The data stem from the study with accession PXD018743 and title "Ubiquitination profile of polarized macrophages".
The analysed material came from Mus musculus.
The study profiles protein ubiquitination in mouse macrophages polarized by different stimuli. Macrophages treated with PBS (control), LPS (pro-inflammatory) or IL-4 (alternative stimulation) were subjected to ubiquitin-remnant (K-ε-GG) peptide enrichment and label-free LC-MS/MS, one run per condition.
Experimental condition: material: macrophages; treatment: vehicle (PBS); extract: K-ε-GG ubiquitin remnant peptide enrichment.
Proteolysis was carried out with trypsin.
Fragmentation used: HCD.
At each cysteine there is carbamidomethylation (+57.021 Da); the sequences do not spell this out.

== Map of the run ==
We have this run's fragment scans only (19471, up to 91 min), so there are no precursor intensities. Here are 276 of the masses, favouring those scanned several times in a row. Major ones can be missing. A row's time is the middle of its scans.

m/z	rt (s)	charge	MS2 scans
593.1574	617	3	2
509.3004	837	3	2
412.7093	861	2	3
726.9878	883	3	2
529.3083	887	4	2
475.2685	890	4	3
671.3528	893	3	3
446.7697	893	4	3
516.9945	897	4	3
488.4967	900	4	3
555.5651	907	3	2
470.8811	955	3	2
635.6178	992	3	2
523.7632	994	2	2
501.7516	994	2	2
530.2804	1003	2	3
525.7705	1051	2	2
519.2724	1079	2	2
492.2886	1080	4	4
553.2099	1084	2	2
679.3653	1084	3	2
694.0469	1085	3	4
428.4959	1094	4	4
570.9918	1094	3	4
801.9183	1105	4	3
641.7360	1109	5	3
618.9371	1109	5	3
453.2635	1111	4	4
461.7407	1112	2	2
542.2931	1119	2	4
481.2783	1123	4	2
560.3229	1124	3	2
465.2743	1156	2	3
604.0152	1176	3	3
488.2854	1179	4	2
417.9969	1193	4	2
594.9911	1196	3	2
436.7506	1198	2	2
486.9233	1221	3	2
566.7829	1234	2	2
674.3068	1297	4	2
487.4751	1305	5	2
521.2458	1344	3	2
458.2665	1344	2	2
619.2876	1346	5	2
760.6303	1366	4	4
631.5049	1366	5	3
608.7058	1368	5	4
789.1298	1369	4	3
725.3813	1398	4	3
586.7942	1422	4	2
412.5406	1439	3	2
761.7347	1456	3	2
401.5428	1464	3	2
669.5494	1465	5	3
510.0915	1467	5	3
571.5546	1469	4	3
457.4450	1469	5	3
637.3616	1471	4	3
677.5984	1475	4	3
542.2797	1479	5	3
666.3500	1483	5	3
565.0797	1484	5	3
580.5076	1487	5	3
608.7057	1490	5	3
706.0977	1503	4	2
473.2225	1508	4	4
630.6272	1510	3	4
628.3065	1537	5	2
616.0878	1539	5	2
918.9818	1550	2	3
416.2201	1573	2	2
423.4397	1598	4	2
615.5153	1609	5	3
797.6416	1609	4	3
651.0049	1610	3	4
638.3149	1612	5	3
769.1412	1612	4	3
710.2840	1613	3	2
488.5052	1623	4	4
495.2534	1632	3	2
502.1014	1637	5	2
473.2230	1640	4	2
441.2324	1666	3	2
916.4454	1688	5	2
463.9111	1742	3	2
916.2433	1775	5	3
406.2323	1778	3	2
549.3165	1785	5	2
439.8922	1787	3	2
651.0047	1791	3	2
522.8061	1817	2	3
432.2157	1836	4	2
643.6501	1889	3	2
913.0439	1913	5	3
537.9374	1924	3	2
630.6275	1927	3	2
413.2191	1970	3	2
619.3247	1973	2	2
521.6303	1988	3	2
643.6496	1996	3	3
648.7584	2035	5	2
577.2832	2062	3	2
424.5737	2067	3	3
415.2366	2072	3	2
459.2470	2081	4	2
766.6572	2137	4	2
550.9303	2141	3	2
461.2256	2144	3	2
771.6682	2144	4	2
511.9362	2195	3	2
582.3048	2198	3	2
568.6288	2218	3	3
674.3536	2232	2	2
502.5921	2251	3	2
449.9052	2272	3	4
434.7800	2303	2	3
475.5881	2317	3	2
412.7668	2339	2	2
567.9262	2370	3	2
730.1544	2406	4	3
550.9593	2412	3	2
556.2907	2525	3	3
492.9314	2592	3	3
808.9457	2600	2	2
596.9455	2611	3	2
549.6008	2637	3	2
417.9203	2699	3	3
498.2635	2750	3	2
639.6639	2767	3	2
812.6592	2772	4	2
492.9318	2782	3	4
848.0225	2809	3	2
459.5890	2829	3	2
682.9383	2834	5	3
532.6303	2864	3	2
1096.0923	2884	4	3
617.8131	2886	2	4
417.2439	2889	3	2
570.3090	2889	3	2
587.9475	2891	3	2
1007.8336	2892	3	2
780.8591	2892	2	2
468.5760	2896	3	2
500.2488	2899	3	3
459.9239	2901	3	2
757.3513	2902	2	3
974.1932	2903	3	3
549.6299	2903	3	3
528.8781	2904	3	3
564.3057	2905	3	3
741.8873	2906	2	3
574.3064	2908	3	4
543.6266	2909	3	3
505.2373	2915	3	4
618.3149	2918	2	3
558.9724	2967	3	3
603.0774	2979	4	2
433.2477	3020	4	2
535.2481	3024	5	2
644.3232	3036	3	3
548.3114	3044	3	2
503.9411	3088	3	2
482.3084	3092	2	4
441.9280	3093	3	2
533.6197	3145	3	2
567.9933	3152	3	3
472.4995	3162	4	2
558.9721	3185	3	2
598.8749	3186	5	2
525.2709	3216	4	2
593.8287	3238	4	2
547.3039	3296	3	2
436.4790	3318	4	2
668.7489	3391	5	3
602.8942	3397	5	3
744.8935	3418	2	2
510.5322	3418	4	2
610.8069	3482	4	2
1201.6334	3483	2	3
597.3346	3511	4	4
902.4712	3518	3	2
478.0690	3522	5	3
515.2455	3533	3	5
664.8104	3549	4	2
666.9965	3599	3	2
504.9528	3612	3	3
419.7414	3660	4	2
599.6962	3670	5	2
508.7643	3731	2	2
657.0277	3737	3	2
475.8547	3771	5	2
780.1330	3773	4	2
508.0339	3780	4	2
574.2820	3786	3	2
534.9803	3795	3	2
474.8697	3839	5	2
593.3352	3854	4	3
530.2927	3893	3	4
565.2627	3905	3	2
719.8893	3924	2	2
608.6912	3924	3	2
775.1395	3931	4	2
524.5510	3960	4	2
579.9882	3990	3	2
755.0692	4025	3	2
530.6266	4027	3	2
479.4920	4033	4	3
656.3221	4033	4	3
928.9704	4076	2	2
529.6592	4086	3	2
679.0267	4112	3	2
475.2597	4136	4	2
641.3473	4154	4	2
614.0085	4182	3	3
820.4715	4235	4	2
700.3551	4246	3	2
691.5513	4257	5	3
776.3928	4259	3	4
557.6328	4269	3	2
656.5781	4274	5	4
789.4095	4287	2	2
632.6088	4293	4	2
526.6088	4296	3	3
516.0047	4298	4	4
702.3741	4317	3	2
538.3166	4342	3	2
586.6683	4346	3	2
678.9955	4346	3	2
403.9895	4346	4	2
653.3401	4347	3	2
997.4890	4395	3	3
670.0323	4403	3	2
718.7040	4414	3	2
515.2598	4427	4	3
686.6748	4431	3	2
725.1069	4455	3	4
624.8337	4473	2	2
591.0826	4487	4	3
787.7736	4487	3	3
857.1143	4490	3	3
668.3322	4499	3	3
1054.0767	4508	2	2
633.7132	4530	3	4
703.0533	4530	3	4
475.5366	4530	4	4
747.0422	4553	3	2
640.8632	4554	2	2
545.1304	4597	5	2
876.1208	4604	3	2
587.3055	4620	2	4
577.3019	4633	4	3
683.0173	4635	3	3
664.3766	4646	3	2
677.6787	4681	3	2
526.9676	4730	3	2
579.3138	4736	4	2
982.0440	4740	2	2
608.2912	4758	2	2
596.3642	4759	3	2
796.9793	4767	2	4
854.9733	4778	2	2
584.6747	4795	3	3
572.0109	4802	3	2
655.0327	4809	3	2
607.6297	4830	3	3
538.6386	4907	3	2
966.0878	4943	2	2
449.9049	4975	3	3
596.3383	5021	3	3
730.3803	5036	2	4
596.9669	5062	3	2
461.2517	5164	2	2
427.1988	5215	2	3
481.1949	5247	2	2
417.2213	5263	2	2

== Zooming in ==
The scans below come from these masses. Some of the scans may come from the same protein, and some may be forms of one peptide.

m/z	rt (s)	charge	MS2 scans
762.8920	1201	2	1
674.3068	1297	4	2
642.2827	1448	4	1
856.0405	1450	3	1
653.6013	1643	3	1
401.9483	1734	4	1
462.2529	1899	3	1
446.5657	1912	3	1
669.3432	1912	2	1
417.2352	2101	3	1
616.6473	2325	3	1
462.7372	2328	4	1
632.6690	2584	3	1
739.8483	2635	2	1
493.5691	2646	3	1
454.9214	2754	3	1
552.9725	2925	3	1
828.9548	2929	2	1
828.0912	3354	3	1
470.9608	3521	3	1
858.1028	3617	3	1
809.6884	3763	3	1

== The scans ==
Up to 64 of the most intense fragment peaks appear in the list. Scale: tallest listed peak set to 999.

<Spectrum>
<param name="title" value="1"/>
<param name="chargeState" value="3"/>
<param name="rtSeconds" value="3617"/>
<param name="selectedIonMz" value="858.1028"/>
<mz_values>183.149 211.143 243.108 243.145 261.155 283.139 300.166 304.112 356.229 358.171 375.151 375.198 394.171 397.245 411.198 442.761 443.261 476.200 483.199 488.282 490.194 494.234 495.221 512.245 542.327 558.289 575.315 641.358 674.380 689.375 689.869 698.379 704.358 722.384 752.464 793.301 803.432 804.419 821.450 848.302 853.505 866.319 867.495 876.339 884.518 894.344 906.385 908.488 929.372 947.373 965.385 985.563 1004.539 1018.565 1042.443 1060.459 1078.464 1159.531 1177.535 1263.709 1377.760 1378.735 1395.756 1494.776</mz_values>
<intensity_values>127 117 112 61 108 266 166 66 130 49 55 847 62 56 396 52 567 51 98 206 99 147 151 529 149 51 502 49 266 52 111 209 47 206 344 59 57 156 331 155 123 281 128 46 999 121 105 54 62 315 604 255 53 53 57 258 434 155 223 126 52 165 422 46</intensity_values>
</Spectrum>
Suggested sequence: ATSDTCTEVIVPANQTPIVSLK(+114.04)N
Chance of being right: 0.99
From: Platelet-activating factor receptor (Ptafr, Q62035)
Explained peaks: y7 (884.518); y2 (375.198); b9 (965.385); int. SLK(+114.04) (443.261); int. PANQT (512.245); y4 (575.315); b10 (1078.464); y12 (1395.756); int. PANQ (411.198); int. PIVSLK(+114.04) (752.464); b9-H2O (947.373); b8 (866.319); y5 (674.380); int. PAN (283.139); b10-H2O (1060.459); y8 (985.563); b11 (1177.535); y12++ (698.379); y3 (488.282); y12-NH3 (1378.735); b11-H2O (1159.531); b8-H2O (848.302); int. VSLK(+114.04) (542.327); int. LK(+114.04) (356.229); y7-NH3 (867.495); int. PI-CO (183.149); int. PI (211.143); int. NQ (243.108); y12-NH3++ (689.869); int. CTEV (490.194); int. TSD (304.112); int. PIVS (397.245); b4 (375.151); y12-H2O (1377.760); y12-H2O++ (689.375); y7++ (442.761); y4-NH3 (558.289); b5 (476.200); y2-NH3 (358.171)

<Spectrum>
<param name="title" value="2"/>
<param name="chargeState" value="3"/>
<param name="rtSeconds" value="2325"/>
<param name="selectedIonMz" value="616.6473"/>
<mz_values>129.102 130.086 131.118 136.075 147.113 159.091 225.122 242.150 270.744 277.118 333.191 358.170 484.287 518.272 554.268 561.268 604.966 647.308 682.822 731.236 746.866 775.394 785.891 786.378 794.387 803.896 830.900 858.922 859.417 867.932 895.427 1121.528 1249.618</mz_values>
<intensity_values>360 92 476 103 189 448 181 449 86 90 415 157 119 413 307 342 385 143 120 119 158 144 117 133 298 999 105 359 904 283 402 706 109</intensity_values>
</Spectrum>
Suggested sequence: IQK(+114.04)DKPETFEGQWK
Chance of being right: 0.98
From: Methylsterol monooxygenase 1 (Msmo1, Q9CRA4)
Explained peaks: y12++ (803.896); y13-NH3++ (859.417); y9 (1121.528); b2 (242.150); imm W (159.091); y2 (333.191); y4 (518.272); y7 (895.427); y1-H2O (129.102); y13-H2O++ (858.922); y9++ (561.268); y6 (794.387); y13++ (867.932); y1 (147.113); b2-NH3 (225.122); int. K(+114.04)D (358.170); y5 (647.308); y11++ (682.822); b3 (484.287); y10 (1249.618); y1-NH3 (130.086); int. FE (277.118)

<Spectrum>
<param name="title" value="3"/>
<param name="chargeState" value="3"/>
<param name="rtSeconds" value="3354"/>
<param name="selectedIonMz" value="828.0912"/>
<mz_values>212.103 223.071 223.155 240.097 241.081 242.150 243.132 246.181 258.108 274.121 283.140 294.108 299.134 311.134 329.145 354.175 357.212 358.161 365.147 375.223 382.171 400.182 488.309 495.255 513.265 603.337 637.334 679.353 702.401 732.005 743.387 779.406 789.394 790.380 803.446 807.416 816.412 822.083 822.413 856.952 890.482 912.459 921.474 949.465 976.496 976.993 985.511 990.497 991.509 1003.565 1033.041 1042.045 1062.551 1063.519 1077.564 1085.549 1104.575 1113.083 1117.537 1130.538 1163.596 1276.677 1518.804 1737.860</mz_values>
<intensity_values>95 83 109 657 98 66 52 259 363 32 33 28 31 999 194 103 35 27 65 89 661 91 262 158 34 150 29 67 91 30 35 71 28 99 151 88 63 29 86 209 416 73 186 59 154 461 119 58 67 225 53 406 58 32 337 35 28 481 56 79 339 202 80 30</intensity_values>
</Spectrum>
Suggested sequence: EQAALQEGHK(+114.04)LCLSTVDLEVK
Chance of being right: 0.99
From: Large neutral amino acids transporter small subunit 4 (Slc43a2, Q8CGA3)
Explained peaks: b3-H2O (311.134); b4-H2O (382.171); b2-H2O (240.097); y19++ (1113.083); y16-NH3++ (976.993); y8 (890.482); y17++ (1042.045); b2 (258.108); y10 (1163.596); y18++ (1077.564); y4 (488.309); y2 (246.181); y9 (1003.565); y14++ (856.952); y11 (1276.677); b3 (329.145); y15++ (921.474); b5-H2O (495.255); y16-H2O++ (976.496); y7 (803.446); y5 (603.337); y16++ (985.511); b2-NH3 (241.081); b4 (400.182); y6 (702.401); y3 (375.223); p-NH3+++ (822.413); y12 (1518.804); int. LQ (242.150); y17-H2O++ (1033.041); int. LE (243.132); y3-H2O (357.212); b5 (513.265); int. LC (274.121); p-H2O+++ (822.083); y19-NH3++ (1104.575); int. DLE (358.161)

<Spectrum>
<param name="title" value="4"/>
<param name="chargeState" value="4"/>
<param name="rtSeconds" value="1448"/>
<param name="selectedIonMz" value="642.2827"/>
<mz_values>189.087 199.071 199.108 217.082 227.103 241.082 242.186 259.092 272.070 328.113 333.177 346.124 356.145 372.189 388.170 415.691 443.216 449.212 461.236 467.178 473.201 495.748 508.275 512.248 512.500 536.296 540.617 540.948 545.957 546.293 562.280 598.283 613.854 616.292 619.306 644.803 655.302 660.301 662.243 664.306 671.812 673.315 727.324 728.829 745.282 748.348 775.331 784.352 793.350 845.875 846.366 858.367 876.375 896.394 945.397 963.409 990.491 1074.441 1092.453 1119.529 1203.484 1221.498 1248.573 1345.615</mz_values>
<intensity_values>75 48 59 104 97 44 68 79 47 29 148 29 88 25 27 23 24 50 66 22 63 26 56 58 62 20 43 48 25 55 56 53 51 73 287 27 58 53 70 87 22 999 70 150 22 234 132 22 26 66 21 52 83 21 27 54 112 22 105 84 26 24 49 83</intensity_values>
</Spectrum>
Suggested sequence: LKECEDTSEEPEEK(+114.04)EGTQGEK
Chance of being right: 0.99
From: Large neutral amino acids transporter small subunit 4 (Slc43a2, Q8CGA3)
Explained peaks: y11++ (673.315); y6 (619.306); y7 (748.348); y12-H2O++ (728.829); y3 (333.177); b6 (775.331); y8 (990.491); b9 (1092.453); int. DT (217.082); int. EP (227.103); int. EEP (356.145); y11-H2O++ (664.306); y9 (1119.529); b7 (876.375); y11 (1345.615); int. EE (259.092); int. TS (189.087); int. PEEK(+114.04)E (727.324); b2 (242.186); y4 (461.236); y14++ (845.875); b8-H2O++ (473.201); int. EP-CO (199.108); y5 (562.280); b8 (963.409); int. PEEK(+114.04) (598.283); b5 (660.301); b7-H2O (858.367); y11+++ (449.212); y10 (1248.573); int. DT-H2O (199.071); int. EE-H2O (241.082); int. EDT-H2O (328.113); int. EDT (346.124); b8-H2O (945.397); b6++ (388.170); y13-H2O++ (793.350); y8++ (495.748); b10-H2O (1203.484); int. EK(+114.04) (372.189); b10 (1221.498); b9-H2O (1074.441); int. PEEK(+114.04)EG (784.352); y15++ (896.394)

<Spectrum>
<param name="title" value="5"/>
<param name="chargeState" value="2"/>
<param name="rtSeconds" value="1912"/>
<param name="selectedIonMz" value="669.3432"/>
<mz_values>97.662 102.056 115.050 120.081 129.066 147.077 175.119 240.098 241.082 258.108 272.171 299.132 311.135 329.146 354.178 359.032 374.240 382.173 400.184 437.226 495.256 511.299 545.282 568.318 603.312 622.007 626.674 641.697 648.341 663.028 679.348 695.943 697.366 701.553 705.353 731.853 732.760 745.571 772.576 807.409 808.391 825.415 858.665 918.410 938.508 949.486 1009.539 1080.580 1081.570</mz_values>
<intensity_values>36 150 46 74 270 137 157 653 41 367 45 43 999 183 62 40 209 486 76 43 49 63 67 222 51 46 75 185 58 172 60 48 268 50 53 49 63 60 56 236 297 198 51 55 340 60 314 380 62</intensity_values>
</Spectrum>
Compared with scan 3, this peptide measures about 1144.58 Da lighter. Shared peaks include scan 3's b2, b3 and b4.
Suggested sequence: EQAALQEGHK(+114.04)L
Chance of being right: 0.99
From: Large neutral amino acids transporter small subunit 4 (Slc43a2, Q8CGA3)
Explained peaks: b3-H2O (311.135); b2-H2O (240.098); b4-H2O (382.173); y9 (1080.580); b2 (258.108); y7 (938.508); y8 (1009.539); y6-NH3 (808.391); y5 (697.366); y6-H2O (807.409); y4 (568.318); y2 (374.240); y6 (825.415); b3 (329.146); a1 (102.056); b4 (400.184); y3 (511.299); y5-H2O (679.348); b5-H2O (495.256); int. GHK(+114.04) (437.226); b2-NH3 (241.082)

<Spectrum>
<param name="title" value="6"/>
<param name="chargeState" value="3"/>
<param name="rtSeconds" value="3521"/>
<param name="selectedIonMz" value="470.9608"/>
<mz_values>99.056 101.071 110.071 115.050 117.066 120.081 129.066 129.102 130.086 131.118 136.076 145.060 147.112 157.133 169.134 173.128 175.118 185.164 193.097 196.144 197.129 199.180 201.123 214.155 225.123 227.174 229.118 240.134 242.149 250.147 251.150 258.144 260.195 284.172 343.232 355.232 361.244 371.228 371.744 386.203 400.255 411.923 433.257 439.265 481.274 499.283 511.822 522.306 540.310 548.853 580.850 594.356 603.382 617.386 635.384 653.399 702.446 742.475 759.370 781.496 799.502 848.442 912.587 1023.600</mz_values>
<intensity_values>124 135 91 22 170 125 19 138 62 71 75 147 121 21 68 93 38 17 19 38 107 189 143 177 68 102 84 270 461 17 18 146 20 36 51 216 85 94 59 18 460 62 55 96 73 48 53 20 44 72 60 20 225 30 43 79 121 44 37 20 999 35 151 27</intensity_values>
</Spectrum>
Suggested sequence: GSLLQIPVK(+114.04)TLK
Chance of being right: 0.99
From: Sodium bicarbonate cotransporter 3 (Slc4a7, Q8BTY2)
Explained peaks: y6 (799.502); int. LQ (242.149); y6++ (400.255); b3-H2O (240.134); y4 (603.382); int. LLQ (355.232); int. LL-CO (199.180); int. LQ-CO (214.155); a2 (117.066); y7 (912.587); b2 (145.060); b3 (258.144); int. SL (201.123); y1-H2O (129.102); imm Q (101.071); y1 (147.112); y5 (702.446); int. PV (197.129); int. LL (227.174); int. PVK(+114.04) (439.265); b4 (371.228); int. SL-CO (173.128); y3 (361.244); int. PVK(+114.04)TL (653.399); b5-H2O (481.274); int. PV-CO (169.134); y1-NH3 (130.086); y8-H2O++ (511.822); y3-H2O (343.232); b5 (499.283); int. PVK(+114.04)T (540.310); b6-H2O (594.356); y6-H2O (781.496); y2 (260.195)

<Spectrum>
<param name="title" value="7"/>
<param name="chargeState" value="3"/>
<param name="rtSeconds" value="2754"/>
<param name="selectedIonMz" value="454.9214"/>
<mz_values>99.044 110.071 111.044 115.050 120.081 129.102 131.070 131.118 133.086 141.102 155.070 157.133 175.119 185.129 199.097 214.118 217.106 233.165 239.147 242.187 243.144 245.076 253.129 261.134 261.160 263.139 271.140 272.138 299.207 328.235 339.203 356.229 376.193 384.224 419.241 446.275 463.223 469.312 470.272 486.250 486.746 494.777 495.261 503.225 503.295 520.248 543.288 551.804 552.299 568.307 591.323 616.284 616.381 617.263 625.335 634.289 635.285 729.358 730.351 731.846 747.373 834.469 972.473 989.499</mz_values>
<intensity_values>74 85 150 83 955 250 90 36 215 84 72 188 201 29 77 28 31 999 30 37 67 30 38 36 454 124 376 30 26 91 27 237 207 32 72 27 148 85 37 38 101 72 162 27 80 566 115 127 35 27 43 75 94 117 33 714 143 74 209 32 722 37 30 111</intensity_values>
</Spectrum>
Suggested sequence: LFLK(+114.04)INGSSNR
Chance of being right: 0.99
From: Large neutral amino acids transporter small subunit 4 (Slc43a2, Q8CGA3)
Explained peaks: a2 (233.165); imm F (120.081); y7 (747.373); y6 (634.289); y5 (520.248); b2 (261.160); b3-H2O (356.229); y7-NH3 (730.351); y3 (376.193); y1 (175.119); y8++ (495.261); y4 (463.223); y9++ (551.804); y6-NH3 (617.263); y9-NH3++ (543.288); y8-NH3++ (486.746); b4 (616.381); int. LK(+114.04)I (469.312); int. FLK(+114.04) (503.295); y6-H2O (616.284); y7-H2O (729.358); y8-H2O++ (486.250); int. K(+114.04)IN (470.272); y10++ (625.335); y2-NH3 (272.138); y5-NH3 (503.225)

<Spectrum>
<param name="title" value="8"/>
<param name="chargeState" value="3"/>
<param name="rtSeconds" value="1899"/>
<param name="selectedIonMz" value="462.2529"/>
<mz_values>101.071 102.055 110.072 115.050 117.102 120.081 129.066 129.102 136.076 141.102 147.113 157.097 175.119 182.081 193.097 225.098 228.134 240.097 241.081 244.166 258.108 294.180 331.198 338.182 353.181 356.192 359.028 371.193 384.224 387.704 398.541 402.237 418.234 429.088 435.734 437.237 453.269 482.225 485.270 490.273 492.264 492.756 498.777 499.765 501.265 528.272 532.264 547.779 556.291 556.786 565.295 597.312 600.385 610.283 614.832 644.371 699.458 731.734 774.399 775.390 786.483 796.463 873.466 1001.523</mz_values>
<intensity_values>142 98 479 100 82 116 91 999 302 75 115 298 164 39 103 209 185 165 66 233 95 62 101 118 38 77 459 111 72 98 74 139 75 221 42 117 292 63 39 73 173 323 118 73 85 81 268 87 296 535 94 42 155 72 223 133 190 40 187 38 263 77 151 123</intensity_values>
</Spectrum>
Suggested sequence: GVVQQVK(+114.04)GHYR
Chance of being right: 0.99
From: Major centromere autoantigen B (Cenpb, P27790)
Explained peaks: a2 (129.102); y8-NH3++ (556.786); imm H (110.072); y7-NH3++ (492.756); imm Y (136.076); b2 (157.097); y4 (532.264); y9++ (614.832); y5 (774.399); int. VQ (228.134); y1 (175.119); y6 (873.466); imm Q (101.071); y7 (1001.523); y2 (338.182); y6++ (437.237); y5++ (387.704); y8++ (565.295); y7++ (501.265); int. VQQ (356.192); b4 (384.224); b10-NH3++ (597.312)

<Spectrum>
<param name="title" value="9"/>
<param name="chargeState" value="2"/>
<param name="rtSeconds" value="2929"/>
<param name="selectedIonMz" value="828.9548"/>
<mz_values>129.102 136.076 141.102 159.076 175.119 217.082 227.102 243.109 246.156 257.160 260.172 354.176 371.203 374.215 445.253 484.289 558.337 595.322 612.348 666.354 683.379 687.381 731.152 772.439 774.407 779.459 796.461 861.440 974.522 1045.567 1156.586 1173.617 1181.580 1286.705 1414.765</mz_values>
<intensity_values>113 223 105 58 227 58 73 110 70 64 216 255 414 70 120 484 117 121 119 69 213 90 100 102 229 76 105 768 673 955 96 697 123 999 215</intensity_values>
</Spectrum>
Suggested sequence: K(+114.04)QLQALSSELAQAR
Chance of being right: 0.99
From: Radixin (Rdx, P26043)
Explained peaks: y12 (1286.705); y10 (1045.567); y8 (861.440); y11 (1173.617); y9 (974.522); b3 (484.289); b2 (371.203); b2-NH3 (354.176); y7 (774.407); y1 (175.119); y13 (1414.765); b5 (683.379); b4-NH3 (595.322); y4 (445.253); b4 (612.348); y5 (558.337); b6 (796.461); y11-NH3 (1156.586); y6 (687.381); y2 (246.156); y3 (374.215); b5-NH3 (666.354); int. SE (217.082)

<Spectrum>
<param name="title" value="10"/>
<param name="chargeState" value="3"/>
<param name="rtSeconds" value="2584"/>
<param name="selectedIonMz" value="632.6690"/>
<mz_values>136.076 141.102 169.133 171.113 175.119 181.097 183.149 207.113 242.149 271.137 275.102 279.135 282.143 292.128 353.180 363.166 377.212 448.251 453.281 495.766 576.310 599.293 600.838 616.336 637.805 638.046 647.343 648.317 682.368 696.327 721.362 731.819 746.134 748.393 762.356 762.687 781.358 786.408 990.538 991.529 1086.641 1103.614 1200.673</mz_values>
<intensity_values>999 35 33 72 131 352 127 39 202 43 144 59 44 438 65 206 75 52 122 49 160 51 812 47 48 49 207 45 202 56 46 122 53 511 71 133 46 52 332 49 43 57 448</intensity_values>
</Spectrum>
Suggested sequence: YQAVAYPIK(+114.04)TAQATTR
Chance of being right: 0.99
From: Platelet-activating factor receptor (Ptafr, Q62035)
Explained peaks: imm Y (136.076); y10++ (600.838); y7 (748.393); y10 (1200.673); b2 (292.128); y8 (990.538); y6 (647.343); b3 (363.166); int. AVA (242.149); y11++ (682.368); y5 (576.310); b2-NH3 (275.102); y1 (175.119); int. PIK(+114.04) (453.281); y3 (377.212); int. AV (171.113); y9 (1103.614); b6 (696.327); y4 (448.251); y8++ (495.766); int. AQA (271.137)

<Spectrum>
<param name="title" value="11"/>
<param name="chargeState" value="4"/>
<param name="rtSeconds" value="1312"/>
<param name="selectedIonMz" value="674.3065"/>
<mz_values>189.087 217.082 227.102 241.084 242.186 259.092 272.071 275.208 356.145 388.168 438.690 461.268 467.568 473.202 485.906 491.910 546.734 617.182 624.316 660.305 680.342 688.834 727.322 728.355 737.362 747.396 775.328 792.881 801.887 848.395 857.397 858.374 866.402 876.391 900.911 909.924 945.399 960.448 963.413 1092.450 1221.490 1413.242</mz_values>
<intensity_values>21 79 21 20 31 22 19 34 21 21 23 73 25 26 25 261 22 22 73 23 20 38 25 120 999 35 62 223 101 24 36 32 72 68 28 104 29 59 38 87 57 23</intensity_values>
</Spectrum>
Relative to scan 4, the neutral mass is about 128.10 Da heavier. The peaks in common include scan 4's b2, b5, b6, b6++, b7, b8, b9 and b10. Shifted by that mass, divided by the ion's charge: that scan's y3 to 461.268 (y4 here), y6 to 747.396 (y7 here), y11++ to 737.362 (y12++ here), y11+++ to 491.910 (y12+++ here), y14++ to 909.924 (y15++ here).
Suggested sequence: LKECEDTSEEPEEK(+114.04)EGTQGEKK
Chance of being right: 0.99
From: Large neutral amino acids transporter small subunit 4 (Slc43a2, Q8CGA3)
Explained peaks: y12++ (737.362); y12+++ (491.910); y13-H2O++ (792.881); y12-H2O++ (728.355); y15++ (909.924); y13++ (801.887); b9 (1092.450); int. DT (217.082); y10++ (624.316); y4 (461.268); y14++ (866.402); b7 (876.391); b6 (775.328); y16++ (960.448); b10 (1221.490); y11++ (688.834); b8 (963.413); y14-H2O++ (857.397); y7 (747.396); y2 (275.208); b7-H2O (858.374); b2 (242.186); b8-H2O (945.399); y15-H2O++ (900.911); b8-H2O++ (473.202); int. PEEK(+114.04)E (727.322); b7++ (438.690); b5 (660.305); b9++ (546.734); int. EE (259.092); int. TS (189.087); b6++ (388.168); int. EEP (356.145); int. EP (227.102); int. EE-H2O (241.084)

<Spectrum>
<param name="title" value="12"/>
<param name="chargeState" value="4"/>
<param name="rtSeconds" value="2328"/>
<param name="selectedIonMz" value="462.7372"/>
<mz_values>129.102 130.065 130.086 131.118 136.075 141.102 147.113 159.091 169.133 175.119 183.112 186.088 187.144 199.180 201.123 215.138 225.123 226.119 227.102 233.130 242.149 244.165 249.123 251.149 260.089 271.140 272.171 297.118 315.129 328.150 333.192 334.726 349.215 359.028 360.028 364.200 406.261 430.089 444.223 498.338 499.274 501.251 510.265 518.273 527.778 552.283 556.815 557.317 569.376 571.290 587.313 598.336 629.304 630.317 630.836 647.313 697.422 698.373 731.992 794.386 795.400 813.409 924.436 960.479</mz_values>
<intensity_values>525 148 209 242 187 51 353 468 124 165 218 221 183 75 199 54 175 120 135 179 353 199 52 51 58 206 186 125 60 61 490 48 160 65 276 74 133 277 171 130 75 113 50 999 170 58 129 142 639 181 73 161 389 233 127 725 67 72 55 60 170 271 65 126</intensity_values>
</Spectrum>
The same neutral mass as scan 2, at another charge and at about the same time. Shared peaks include scan 2's b2, y1, y2, y4, y5 and y6.
Suggested sequence: IQK(+114.04)DKPETFEGQWK
Chance of being right: 0.65
Close rivals: IQKDK(+114.04)PETFEGQWK (prob. 0.25)
The site of the modification is ambiguous.
From: Methylsterol monooxygenase 1 (Msmo1, Q9CRA4)
Explained peaks, assuming the first: y4 (518.273); y5 (647.313); y1-H2O (129.102); y2 (333.192); imm W (159.091); y5-H2O (629.304); y1 (147.113); b2 (242.149); y1-NH3 (130.086); b2-NH3 (225.123); b10+++ (444.223); b8++ (527.778); int. EGQ-H2O (297.118); y4-NH3 (501.251); int. PET (328.150); y6 (794.386); int. EGQ (315.129)

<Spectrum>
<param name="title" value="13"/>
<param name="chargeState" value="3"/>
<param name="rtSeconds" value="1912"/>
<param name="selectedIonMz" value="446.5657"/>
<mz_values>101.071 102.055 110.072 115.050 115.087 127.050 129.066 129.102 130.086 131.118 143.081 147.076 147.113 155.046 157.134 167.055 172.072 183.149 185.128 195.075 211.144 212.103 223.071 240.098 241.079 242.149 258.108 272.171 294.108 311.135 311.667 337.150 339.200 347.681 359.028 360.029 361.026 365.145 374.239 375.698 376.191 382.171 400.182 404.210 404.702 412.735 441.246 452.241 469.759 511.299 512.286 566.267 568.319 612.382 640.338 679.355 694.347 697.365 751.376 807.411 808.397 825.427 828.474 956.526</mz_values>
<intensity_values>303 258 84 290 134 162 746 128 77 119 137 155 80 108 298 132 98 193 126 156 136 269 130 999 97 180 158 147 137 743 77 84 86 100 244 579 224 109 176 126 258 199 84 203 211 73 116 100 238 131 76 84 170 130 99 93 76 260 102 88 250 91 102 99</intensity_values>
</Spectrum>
Same neutral mass as scan 5, at another charge and at about the same time. Shared peaks include that scan's b2, b4, y2, y3, y4, y5 and y6.
Suggested sequence: EQAALQEGHK(+114.04)L
Chance of being right: 0.99
From: Large neutral amino acids transporter small subunit 4 (Slc43a2, Q8CGA3)
Explained peaks: b2-H2O (240.098); b3-H2O (311.135); imm Q (101.071); y5 (697.365); a1 (102.055); y6-NH3 (808.397); y7++ (469.759); y6-NH3++ (404.702); y6-H2O++ (404.210); b4-H2O (382.171); y2 (374.239); y4 (568.319); b2 (258.108); y3 (511.299); b2-NH3 (241.079); y5-H2O (679.355); y6 (825.427); y6-H2O (807.411); int. EGHK(+114.04) (566.267); imm H (110.072); b4 (400.182)

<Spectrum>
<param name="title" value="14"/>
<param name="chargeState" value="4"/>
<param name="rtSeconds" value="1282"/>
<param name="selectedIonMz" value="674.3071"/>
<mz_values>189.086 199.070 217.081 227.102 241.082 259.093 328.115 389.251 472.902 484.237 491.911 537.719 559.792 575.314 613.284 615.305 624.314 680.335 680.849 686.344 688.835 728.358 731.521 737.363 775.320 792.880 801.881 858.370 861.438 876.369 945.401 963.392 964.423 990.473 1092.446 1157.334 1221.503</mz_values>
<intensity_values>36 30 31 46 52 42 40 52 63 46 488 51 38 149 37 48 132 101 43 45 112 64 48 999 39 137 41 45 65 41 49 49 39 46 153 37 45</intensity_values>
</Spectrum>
The same precursor as scan 11. A modification may sit on another residue here, which would move the fragments between the two sites. The peaks in common include that scan's b8, b9, b10, y10++, y11++, y12++, y12+++ and y13++.
Suggested sequence: LKECEDTSEEPEEKEGTQGEK(+114.04)K
Chance of being right: 0.98
From: Large neutral amino acids transporter small subunit 4 (Slc43a2, Q8CGA3)
Explained peaks: y12++ (737.363); y12+++ (491.911); b9 (1092.446); y4 (575.314); y13-H2O++ (792.880); y10++ (624.314); y11++ (688.835); y7 (861.438); y12-H2O++ (728.358); y2 (389.251); int. EE-H2O (241.082); b9-H2O++ (537.719); b8-H2O (945.401); b8 (963.392); y10-H2O++ (615.305); int. PEEK (484.237); int. EP (227.102); y8 (990.473); b10 (1221.503); b7-H2O (858.370); y5-NH3 (686.344); int. EE (259.093); y13++ (801.881); b7 (876.369); b6 (775.320); y9++ (559.792); int. PEEKE (613.284); int. TS (189.086); int. DT (217.081); int. DT-H2O (199.070)

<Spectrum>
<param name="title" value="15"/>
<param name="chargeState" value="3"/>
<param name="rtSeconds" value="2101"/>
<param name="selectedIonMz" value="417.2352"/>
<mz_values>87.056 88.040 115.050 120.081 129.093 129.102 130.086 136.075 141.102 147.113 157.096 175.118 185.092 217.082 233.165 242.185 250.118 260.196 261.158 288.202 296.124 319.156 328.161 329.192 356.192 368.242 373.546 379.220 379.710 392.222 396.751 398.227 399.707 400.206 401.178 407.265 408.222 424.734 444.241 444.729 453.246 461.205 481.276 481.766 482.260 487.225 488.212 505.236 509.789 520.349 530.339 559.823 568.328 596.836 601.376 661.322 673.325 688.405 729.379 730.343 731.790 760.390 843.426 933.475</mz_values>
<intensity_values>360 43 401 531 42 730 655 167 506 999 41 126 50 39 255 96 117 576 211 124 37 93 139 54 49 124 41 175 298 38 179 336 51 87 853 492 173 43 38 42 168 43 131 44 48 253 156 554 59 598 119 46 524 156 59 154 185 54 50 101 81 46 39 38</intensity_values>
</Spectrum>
Suggested sequence: REDSK(+114.04)LFLK
Chance of being right: 0.99
From: Large neutral amino acids transporter small subunit 4 (Slc43a2, Q8CGA3)
Explained peaks: y1 (147.113); b3 (401.178); y1-H2O (129.102); y1-NH3 (130.086); y4 (520.349); y2 (260.196); imm F (120.081); y3 (407.265); b4 (488.212); b5 (730.343); y2-H2O (242.185); imm D (88.040); b6 (843.426)

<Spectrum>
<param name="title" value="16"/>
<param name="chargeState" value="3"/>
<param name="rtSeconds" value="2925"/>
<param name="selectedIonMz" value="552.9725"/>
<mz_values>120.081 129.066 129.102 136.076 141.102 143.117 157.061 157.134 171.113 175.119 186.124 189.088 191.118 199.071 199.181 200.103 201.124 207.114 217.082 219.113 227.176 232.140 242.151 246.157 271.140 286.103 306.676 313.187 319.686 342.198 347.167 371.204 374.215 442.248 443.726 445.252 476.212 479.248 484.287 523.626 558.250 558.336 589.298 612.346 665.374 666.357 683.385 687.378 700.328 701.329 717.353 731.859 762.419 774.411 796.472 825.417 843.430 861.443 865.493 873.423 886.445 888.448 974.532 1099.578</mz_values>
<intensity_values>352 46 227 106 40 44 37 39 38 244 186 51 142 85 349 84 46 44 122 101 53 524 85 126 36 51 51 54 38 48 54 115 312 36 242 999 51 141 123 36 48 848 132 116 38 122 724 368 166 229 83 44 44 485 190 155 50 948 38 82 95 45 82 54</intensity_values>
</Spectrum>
The same neutral mass as scan 9, at another charge and at about the same time. Shared peaks include that scan's y2, y3, y4, y5, y6, y7, y8 and y9.
Suggested sequence: K(+114.04)QLQALSSELAQAR
Chance of being right: 0.99
From: Radixin (Rdx, P26043)
Explained peaks: y4 (445.252); y8 (861.443); y5 (558.336); b5 (683.385); y7 (774.411); y6 (687.378); y3 (374.215); y1 (175.119); b6 (796.472); y9-NH3++ (479.248); y2 (246.157); b3 (484.287); b5-NH3 (666.357); int. SE (217.082); b4 (612.346); b2 (371.204); int. QL (242.151); int. SE-H2O (199.071); int. QA (200.103); y9 (974.532); b9 (1099.578); int. LQA (313.187); b4++ (306.676); int. SE-CO (189.088); y8-H2O (843.430); b5++ (342.198); int. LS (201.124); b5-H2O (665.374); b7-H2O (865.493); int. AQA (271.140); b7++ (442.248)

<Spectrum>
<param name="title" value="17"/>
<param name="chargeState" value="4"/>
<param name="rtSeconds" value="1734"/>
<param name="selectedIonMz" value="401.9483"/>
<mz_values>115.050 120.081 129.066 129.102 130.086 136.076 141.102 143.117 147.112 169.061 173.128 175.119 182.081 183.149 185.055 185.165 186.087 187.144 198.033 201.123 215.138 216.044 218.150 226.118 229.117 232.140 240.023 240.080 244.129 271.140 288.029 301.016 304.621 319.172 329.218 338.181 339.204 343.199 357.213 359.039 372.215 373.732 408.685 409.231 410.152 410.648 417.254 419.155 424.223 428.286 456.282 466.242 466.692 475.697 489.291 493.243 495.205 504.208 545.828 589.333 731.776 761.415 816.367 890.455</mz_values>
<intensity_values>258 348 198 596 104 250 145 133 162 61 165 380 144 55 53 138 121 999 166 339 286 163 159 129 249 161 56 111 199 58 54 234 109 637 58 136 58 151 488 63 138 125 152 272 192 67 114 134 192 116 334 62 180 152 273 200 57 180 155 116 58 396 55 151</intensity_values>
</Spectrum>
Suggested sequence: unknown

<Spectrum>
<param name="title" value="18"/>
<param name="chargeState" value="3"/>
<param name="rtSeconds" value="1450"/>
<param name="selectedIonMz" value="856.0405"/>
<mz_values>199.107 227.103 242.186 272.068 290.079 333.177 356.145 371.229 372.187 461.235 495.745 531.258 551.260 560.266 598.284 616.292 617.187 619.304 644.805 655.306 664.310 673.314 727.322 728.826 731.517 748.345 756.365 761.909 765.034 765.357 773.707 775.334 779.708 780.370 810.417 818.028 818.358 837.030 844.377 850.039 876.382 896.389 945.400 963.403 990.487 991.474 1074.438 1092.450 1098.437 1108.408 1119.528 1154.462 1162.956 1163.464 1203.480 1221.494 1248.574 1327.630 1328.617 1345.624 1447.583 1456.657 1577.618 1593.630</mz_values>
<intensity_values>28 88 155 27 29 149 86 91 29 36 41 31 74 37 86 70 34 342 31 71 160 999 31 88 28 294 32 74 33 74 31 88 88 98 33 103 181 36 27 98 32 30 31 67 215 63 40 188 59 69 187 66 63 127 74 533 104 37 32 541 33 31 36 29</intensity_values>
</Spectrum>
Same neutral mass as scan 4, in a different charge state and at about the same time. Shared peaks include that scan's y7, y8, y8++, y9, y10, y11, y11++ and y15++.
Suggested sequence: LKECEDTSEEPEEK(+114.04)EGTQGEK
Chance of being right: 0.99
From: Large neutral amino acids transporter small subunit 4 (Slc43a2, Q8CGA3)
Explained peaks: y11++ (673.314); y11 (1345.624); b10 (1221.494); y6 (619.304); y7 (748.345); y8 (990.487); b9 (1092.450); y9 (1119.528); y11-H2O++ (664.310); b2 (242.186); y3 (333.177); y19++ 13C (1163.464); y10 (1248.574); p-H2O+++ (850.039); b3 (371.229); y12-H2O++ (728.826); b6 (775.334); int. EP (227.103); int. PEEK(+114.04) (598.284); int. EEP (356.145); y9-H2O++ (551.260); b10-H2O (1203.480); b8 (963.403); y19-NH3++ (1154.462); y19++ (1162.956); y18++ (1098.437); y8++ (495.745); b9-H2O (1074.438); y9++ (560.266); y4 (461.235); b12 (1447.583); b7 (876.382); int. PEEK(+114.04)E (727.322); b8-H2O (945.400); b4 (531.258); y12-H2O (1456.657); y15++ (896.389); int. EC (290.079); int. EK(+114.04) (372.187); int. EP-CO (199.107); int. EC-H2O (272.068)

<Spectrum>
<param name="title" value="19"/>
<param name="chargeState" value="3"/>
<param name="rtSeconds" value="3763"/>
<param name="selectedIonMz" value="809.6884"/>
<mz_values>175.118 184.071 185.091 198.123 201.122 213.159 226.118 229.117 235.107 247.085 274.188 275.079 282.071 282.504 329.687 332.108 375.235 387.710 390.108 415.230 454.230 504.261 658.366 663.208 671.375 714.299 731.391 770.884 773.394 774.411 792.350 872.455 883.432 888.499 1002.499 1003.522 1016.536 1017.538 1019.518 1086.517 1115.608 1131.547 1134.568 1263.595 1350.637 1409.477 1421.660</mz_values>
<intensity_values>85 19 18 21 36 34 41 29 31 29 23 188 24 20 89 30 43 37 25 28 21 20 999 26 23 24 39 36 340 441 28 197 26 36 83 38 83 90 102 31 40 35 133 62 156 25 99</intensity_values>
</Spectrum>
Suggested sequence: NCDSDATK(+114.04)ASEDFVDPWTVR
Chance of being right: 0.99
From: Tryptophan--tRNA ligase, cytoplasmic (Wars1, P32921)
Explained peaks: y5 (658.366); y6 (773.394); y7 (872.455); b2 (275.079); y11 (1350.637); y9 (1134.568); y8 (1019.518); y12 (1421.660); y5++ (329.687); y1 (175.118); y8-NH3 (1002.499); y10 (1263.595); y3 (375.235); int. TV (201.122); int. SED (332.108); a2 (247.085); int. ATK(+114.04) (415.230); b6 (663.208); b3 (390.108); y2 (274.188)

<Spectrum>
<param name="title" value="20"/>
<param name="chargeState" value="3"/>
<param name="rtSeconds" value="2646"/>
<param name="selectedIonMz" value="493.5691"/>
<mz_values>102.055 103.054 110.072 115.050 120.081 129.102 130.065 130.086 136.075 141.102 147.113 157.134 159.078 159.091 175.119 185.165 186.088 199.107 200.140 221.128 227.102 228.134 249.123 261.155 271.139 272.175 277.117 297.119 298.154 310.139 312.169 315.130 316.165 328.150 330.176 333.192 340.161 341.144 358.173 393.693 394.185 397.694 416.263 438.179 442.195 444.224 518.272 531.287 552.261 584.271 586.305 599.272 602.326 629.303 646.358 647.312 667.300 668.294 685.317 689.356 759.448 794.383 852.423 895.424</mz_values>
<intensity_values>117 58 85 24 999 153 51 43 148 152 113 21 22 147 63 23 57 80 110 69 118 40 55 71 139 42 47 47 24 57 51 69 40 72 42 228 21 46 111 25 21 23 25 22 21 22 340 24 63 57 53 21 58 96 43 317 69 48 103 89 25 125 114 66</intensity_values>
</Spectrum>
Against scan 2, the neutral mass is about 369.23 Da lighter. The peaks in common include scan 2's y1, y2, y4, y5, y6 and y7.
Suggested sequence: DK(+114.04)PETFEGQWK
Chance of being right: 0.99
From: Methylsterol monooxygenase 1 (Msmo1, Q9CRA4)
Explained peaks: imm F (120.081); y4 (518.272); y5 (647.312); y2 (333.192); y1-H2O (129.102); imm W (159.091); y6 (794.383); int. PE (227.102); imm E (102.055); y1 (147.113); b2 (358.173); b5 (685.317); y5-H2O (629.303); int. PE-CO (199.107); int. PET (328.150); b5-H2O (667.300); int. TF-CO (221.128); int. EGQ (315.130); y7 (895.424); y9-H2O++ (552.261); b4 (584.271); int. GQ (186.088); int. PET-H2O (310.139); int. TF (249.123); b5-NH3 (668.294); int. EGQ-H2O (297.119); int. FE (277.117); b2-NH3 (341.144); y1-NH3 (130.086); a2 (330.176); y2-NH3 (316.165); y6++ (397.694); y3-NH3 (444.224); b2-H2O (340.161)

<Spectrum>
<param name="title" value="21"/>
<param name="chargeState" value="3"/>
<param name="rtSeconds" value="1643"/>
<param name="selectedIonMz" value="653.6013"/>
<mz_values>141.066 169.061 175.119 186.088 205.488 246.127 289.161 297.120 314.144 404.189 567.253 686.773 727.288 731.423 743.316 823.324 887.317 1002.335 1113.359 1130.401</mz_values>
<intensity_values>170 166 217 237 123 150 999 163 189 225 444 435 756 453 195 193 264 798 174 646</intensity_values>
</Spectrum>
Suggested sequence: ANQCLK(+114.04)QDCCYDNR
Chance of being right: 0.99
From: 2'-5'-oligoadenylate synthase-like protein 1 (Oasl1, Q8VI94)
Explained peaks: y2 (289.161); y7 (1002.335); y5 (727.288); y8 (1130.401); y4 (567.253); y9++ (686.773); y6 (887.317); b2 (186.088); y3 (404.189); y1 (175.119); y10++ (743.316); y11++ (823.324); b3 (314.144); b2-NH3 (169.061); b3-NH3 (297.120)

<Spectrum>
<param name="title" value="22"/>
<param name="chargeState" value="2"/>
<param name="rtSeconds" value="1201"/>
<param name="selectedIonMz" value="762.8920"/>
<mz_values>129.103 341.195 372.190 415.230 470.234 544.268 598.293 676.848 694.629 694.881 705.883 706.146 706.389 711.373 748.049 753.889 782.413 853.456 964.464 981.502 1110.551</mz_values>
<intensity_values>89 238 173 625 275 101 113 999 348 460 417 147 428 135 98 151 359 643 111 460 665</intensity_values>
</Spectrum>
Suggested sequence: TAK(+114.04)EQAALQEGHK
Chance of being right: 0.99
From: Large neutral amino acids transporter small subunit 4 (Slc43a2, Q8CGA3)
Explained peaks: y11++ (676.848); y10 (1110.551); y8 (853.456); b3 (415.230); y9 (981.502); y7 (782.413); y4 (470.234); y3 (341.195); b6++ (372.190); p-H2O++ (753.889); y6 (711.373); y5 (598.293); b4 (544.268); y1-H2O (129.103)

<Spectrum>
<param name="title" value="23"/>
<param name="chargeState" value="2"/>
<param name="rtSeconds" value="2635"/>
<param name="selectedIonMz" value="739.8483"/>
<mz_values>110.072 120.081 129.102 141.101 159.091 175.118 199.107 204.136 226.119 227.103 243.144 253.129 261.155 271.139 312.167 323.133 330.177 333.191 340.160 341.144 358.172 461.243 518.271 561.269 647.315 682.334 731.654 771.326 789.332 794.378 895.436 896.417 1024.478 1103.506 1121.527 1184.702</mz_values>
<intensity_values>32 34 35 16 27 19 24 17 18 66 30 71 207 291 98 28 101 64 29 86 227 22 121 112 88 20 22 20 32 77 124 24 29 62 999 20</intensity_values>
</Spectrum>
Same neutral mass as scan 20, in a different charge state and at about the same time. The peaks in common include that scan's b2, y2, y4, y5, y6 and y7.
Suggested sequence: DK(+114.04)PETFEGQWK
Chance of being right: 0.99
From: Methylsterol monooxygenase 1 (Msmo1, Q9CRA4)
Explained peaks: y9 (1121.527); b2 (358.172); y7 (895.436); y4 (518.271); y9++ (561.269); a2 (330.177); y5 (647.315); b2-NH3 (341.144); y6 (794.378); int. PE (227.103); y2 (333.191); y9-H2O (1103.506); y1-H2O (129.102); imm F (120.081); b2-H2O (340.160); y8 (1024.478); imm W (159.091); int. PE-CO (199.107); y3 (461.243); y10++ (682.334)

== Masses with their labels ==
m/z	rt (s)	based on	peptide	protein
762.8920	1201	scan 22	TAK(+114.04)EQAALQEGHK	Slc43a2
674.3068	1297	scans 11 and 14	LKECEDTSEEPEEK(+114.04)EGTQGEKK	Slc43a2
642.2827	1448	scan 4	LKECEDTSEEPEEK(+114.04)EGTQGEK	Slc43a2
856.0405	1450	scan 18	LKECEDTSEEPEEK(+114.04)EGTQGEK	Slc43a2
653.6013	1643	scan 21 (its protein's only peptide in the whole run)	ANQCLK(+114.04)QDCCYDNR	Oasl1 (rests on one peptide)
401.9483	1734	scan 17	not assigned	-
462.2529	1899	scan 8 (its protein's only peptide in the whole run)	GVVQQVK(+114.04)GHYR	Cenpb (rests on one peptide)
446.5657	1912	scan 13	EQAALQEGHK(+114.04)L	Slc43a2
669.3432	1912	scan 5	EQAALQEGHK(+114.04)L	Slc43a2
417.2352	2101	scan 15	REDSK(+114.04)LFLK	Slc43a2
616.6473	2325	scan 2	IQK(+114.04)DKPETFEGQWK	Msmo1
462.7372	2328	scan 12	IQK(+114.04)DKPETFEGQWK (site uncertain)	Msmo1
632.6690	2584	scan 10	YQAVAYPIK(+114.04)TAQATTR	Ptafr
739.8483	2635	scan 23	DK(+114.04)PETFEGQWK	Msmo1
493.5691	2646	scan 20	DK(+114.04)PETFEGQWK	Msmo1
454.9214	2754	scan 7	LFLK(+114.04)INGSSNR	Slc43a2
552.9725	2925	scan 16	K(+114.04)QLQALSSELAQAR	Rdx
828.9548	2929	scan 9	K(+114.04)QLQALSSELAQAR	Rdx
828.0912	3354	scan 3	EQAALQEGHK(+114.04)LCLSTVDLEVK	Slc43a2
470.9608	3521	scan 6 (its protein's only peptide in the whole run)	GSLLQIPVK(+114.04)TLK	Slc4a7 (rests on one peptide)
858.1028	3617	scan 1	ATSDTCTEVIVPANQTPIVSLK(+114.04)N	Ptafr
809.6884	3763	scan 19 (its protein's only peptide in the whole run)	NCDSDATK(+114.04)ASEDFVDPWTVR	Wars1 (rests on one peptide)

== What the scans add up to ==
- Scans 1 and 10: 2 peptides of Platelet-activating factor receptor (Ptafr, Q62035). These scans cover residues 116-131 and 319-341 of its 341 residues.
- Scans 2, 12, 20 and 23: 2 peptides of Methylsterol monooxygenase 1 (Msmo1, Q9CRA4). These scans cover residues 83-96 of its 293 residues.
- Scans 3, 4, 5, 7, 11, 13, 14, 15, 18 and 22: 7 peptides of Large neutral amino acids transporter small subunit 4 (Slc43a2, Q8CGA3). These scans cover residues 281-304, 389-410 and 549-564 of its 568 residues.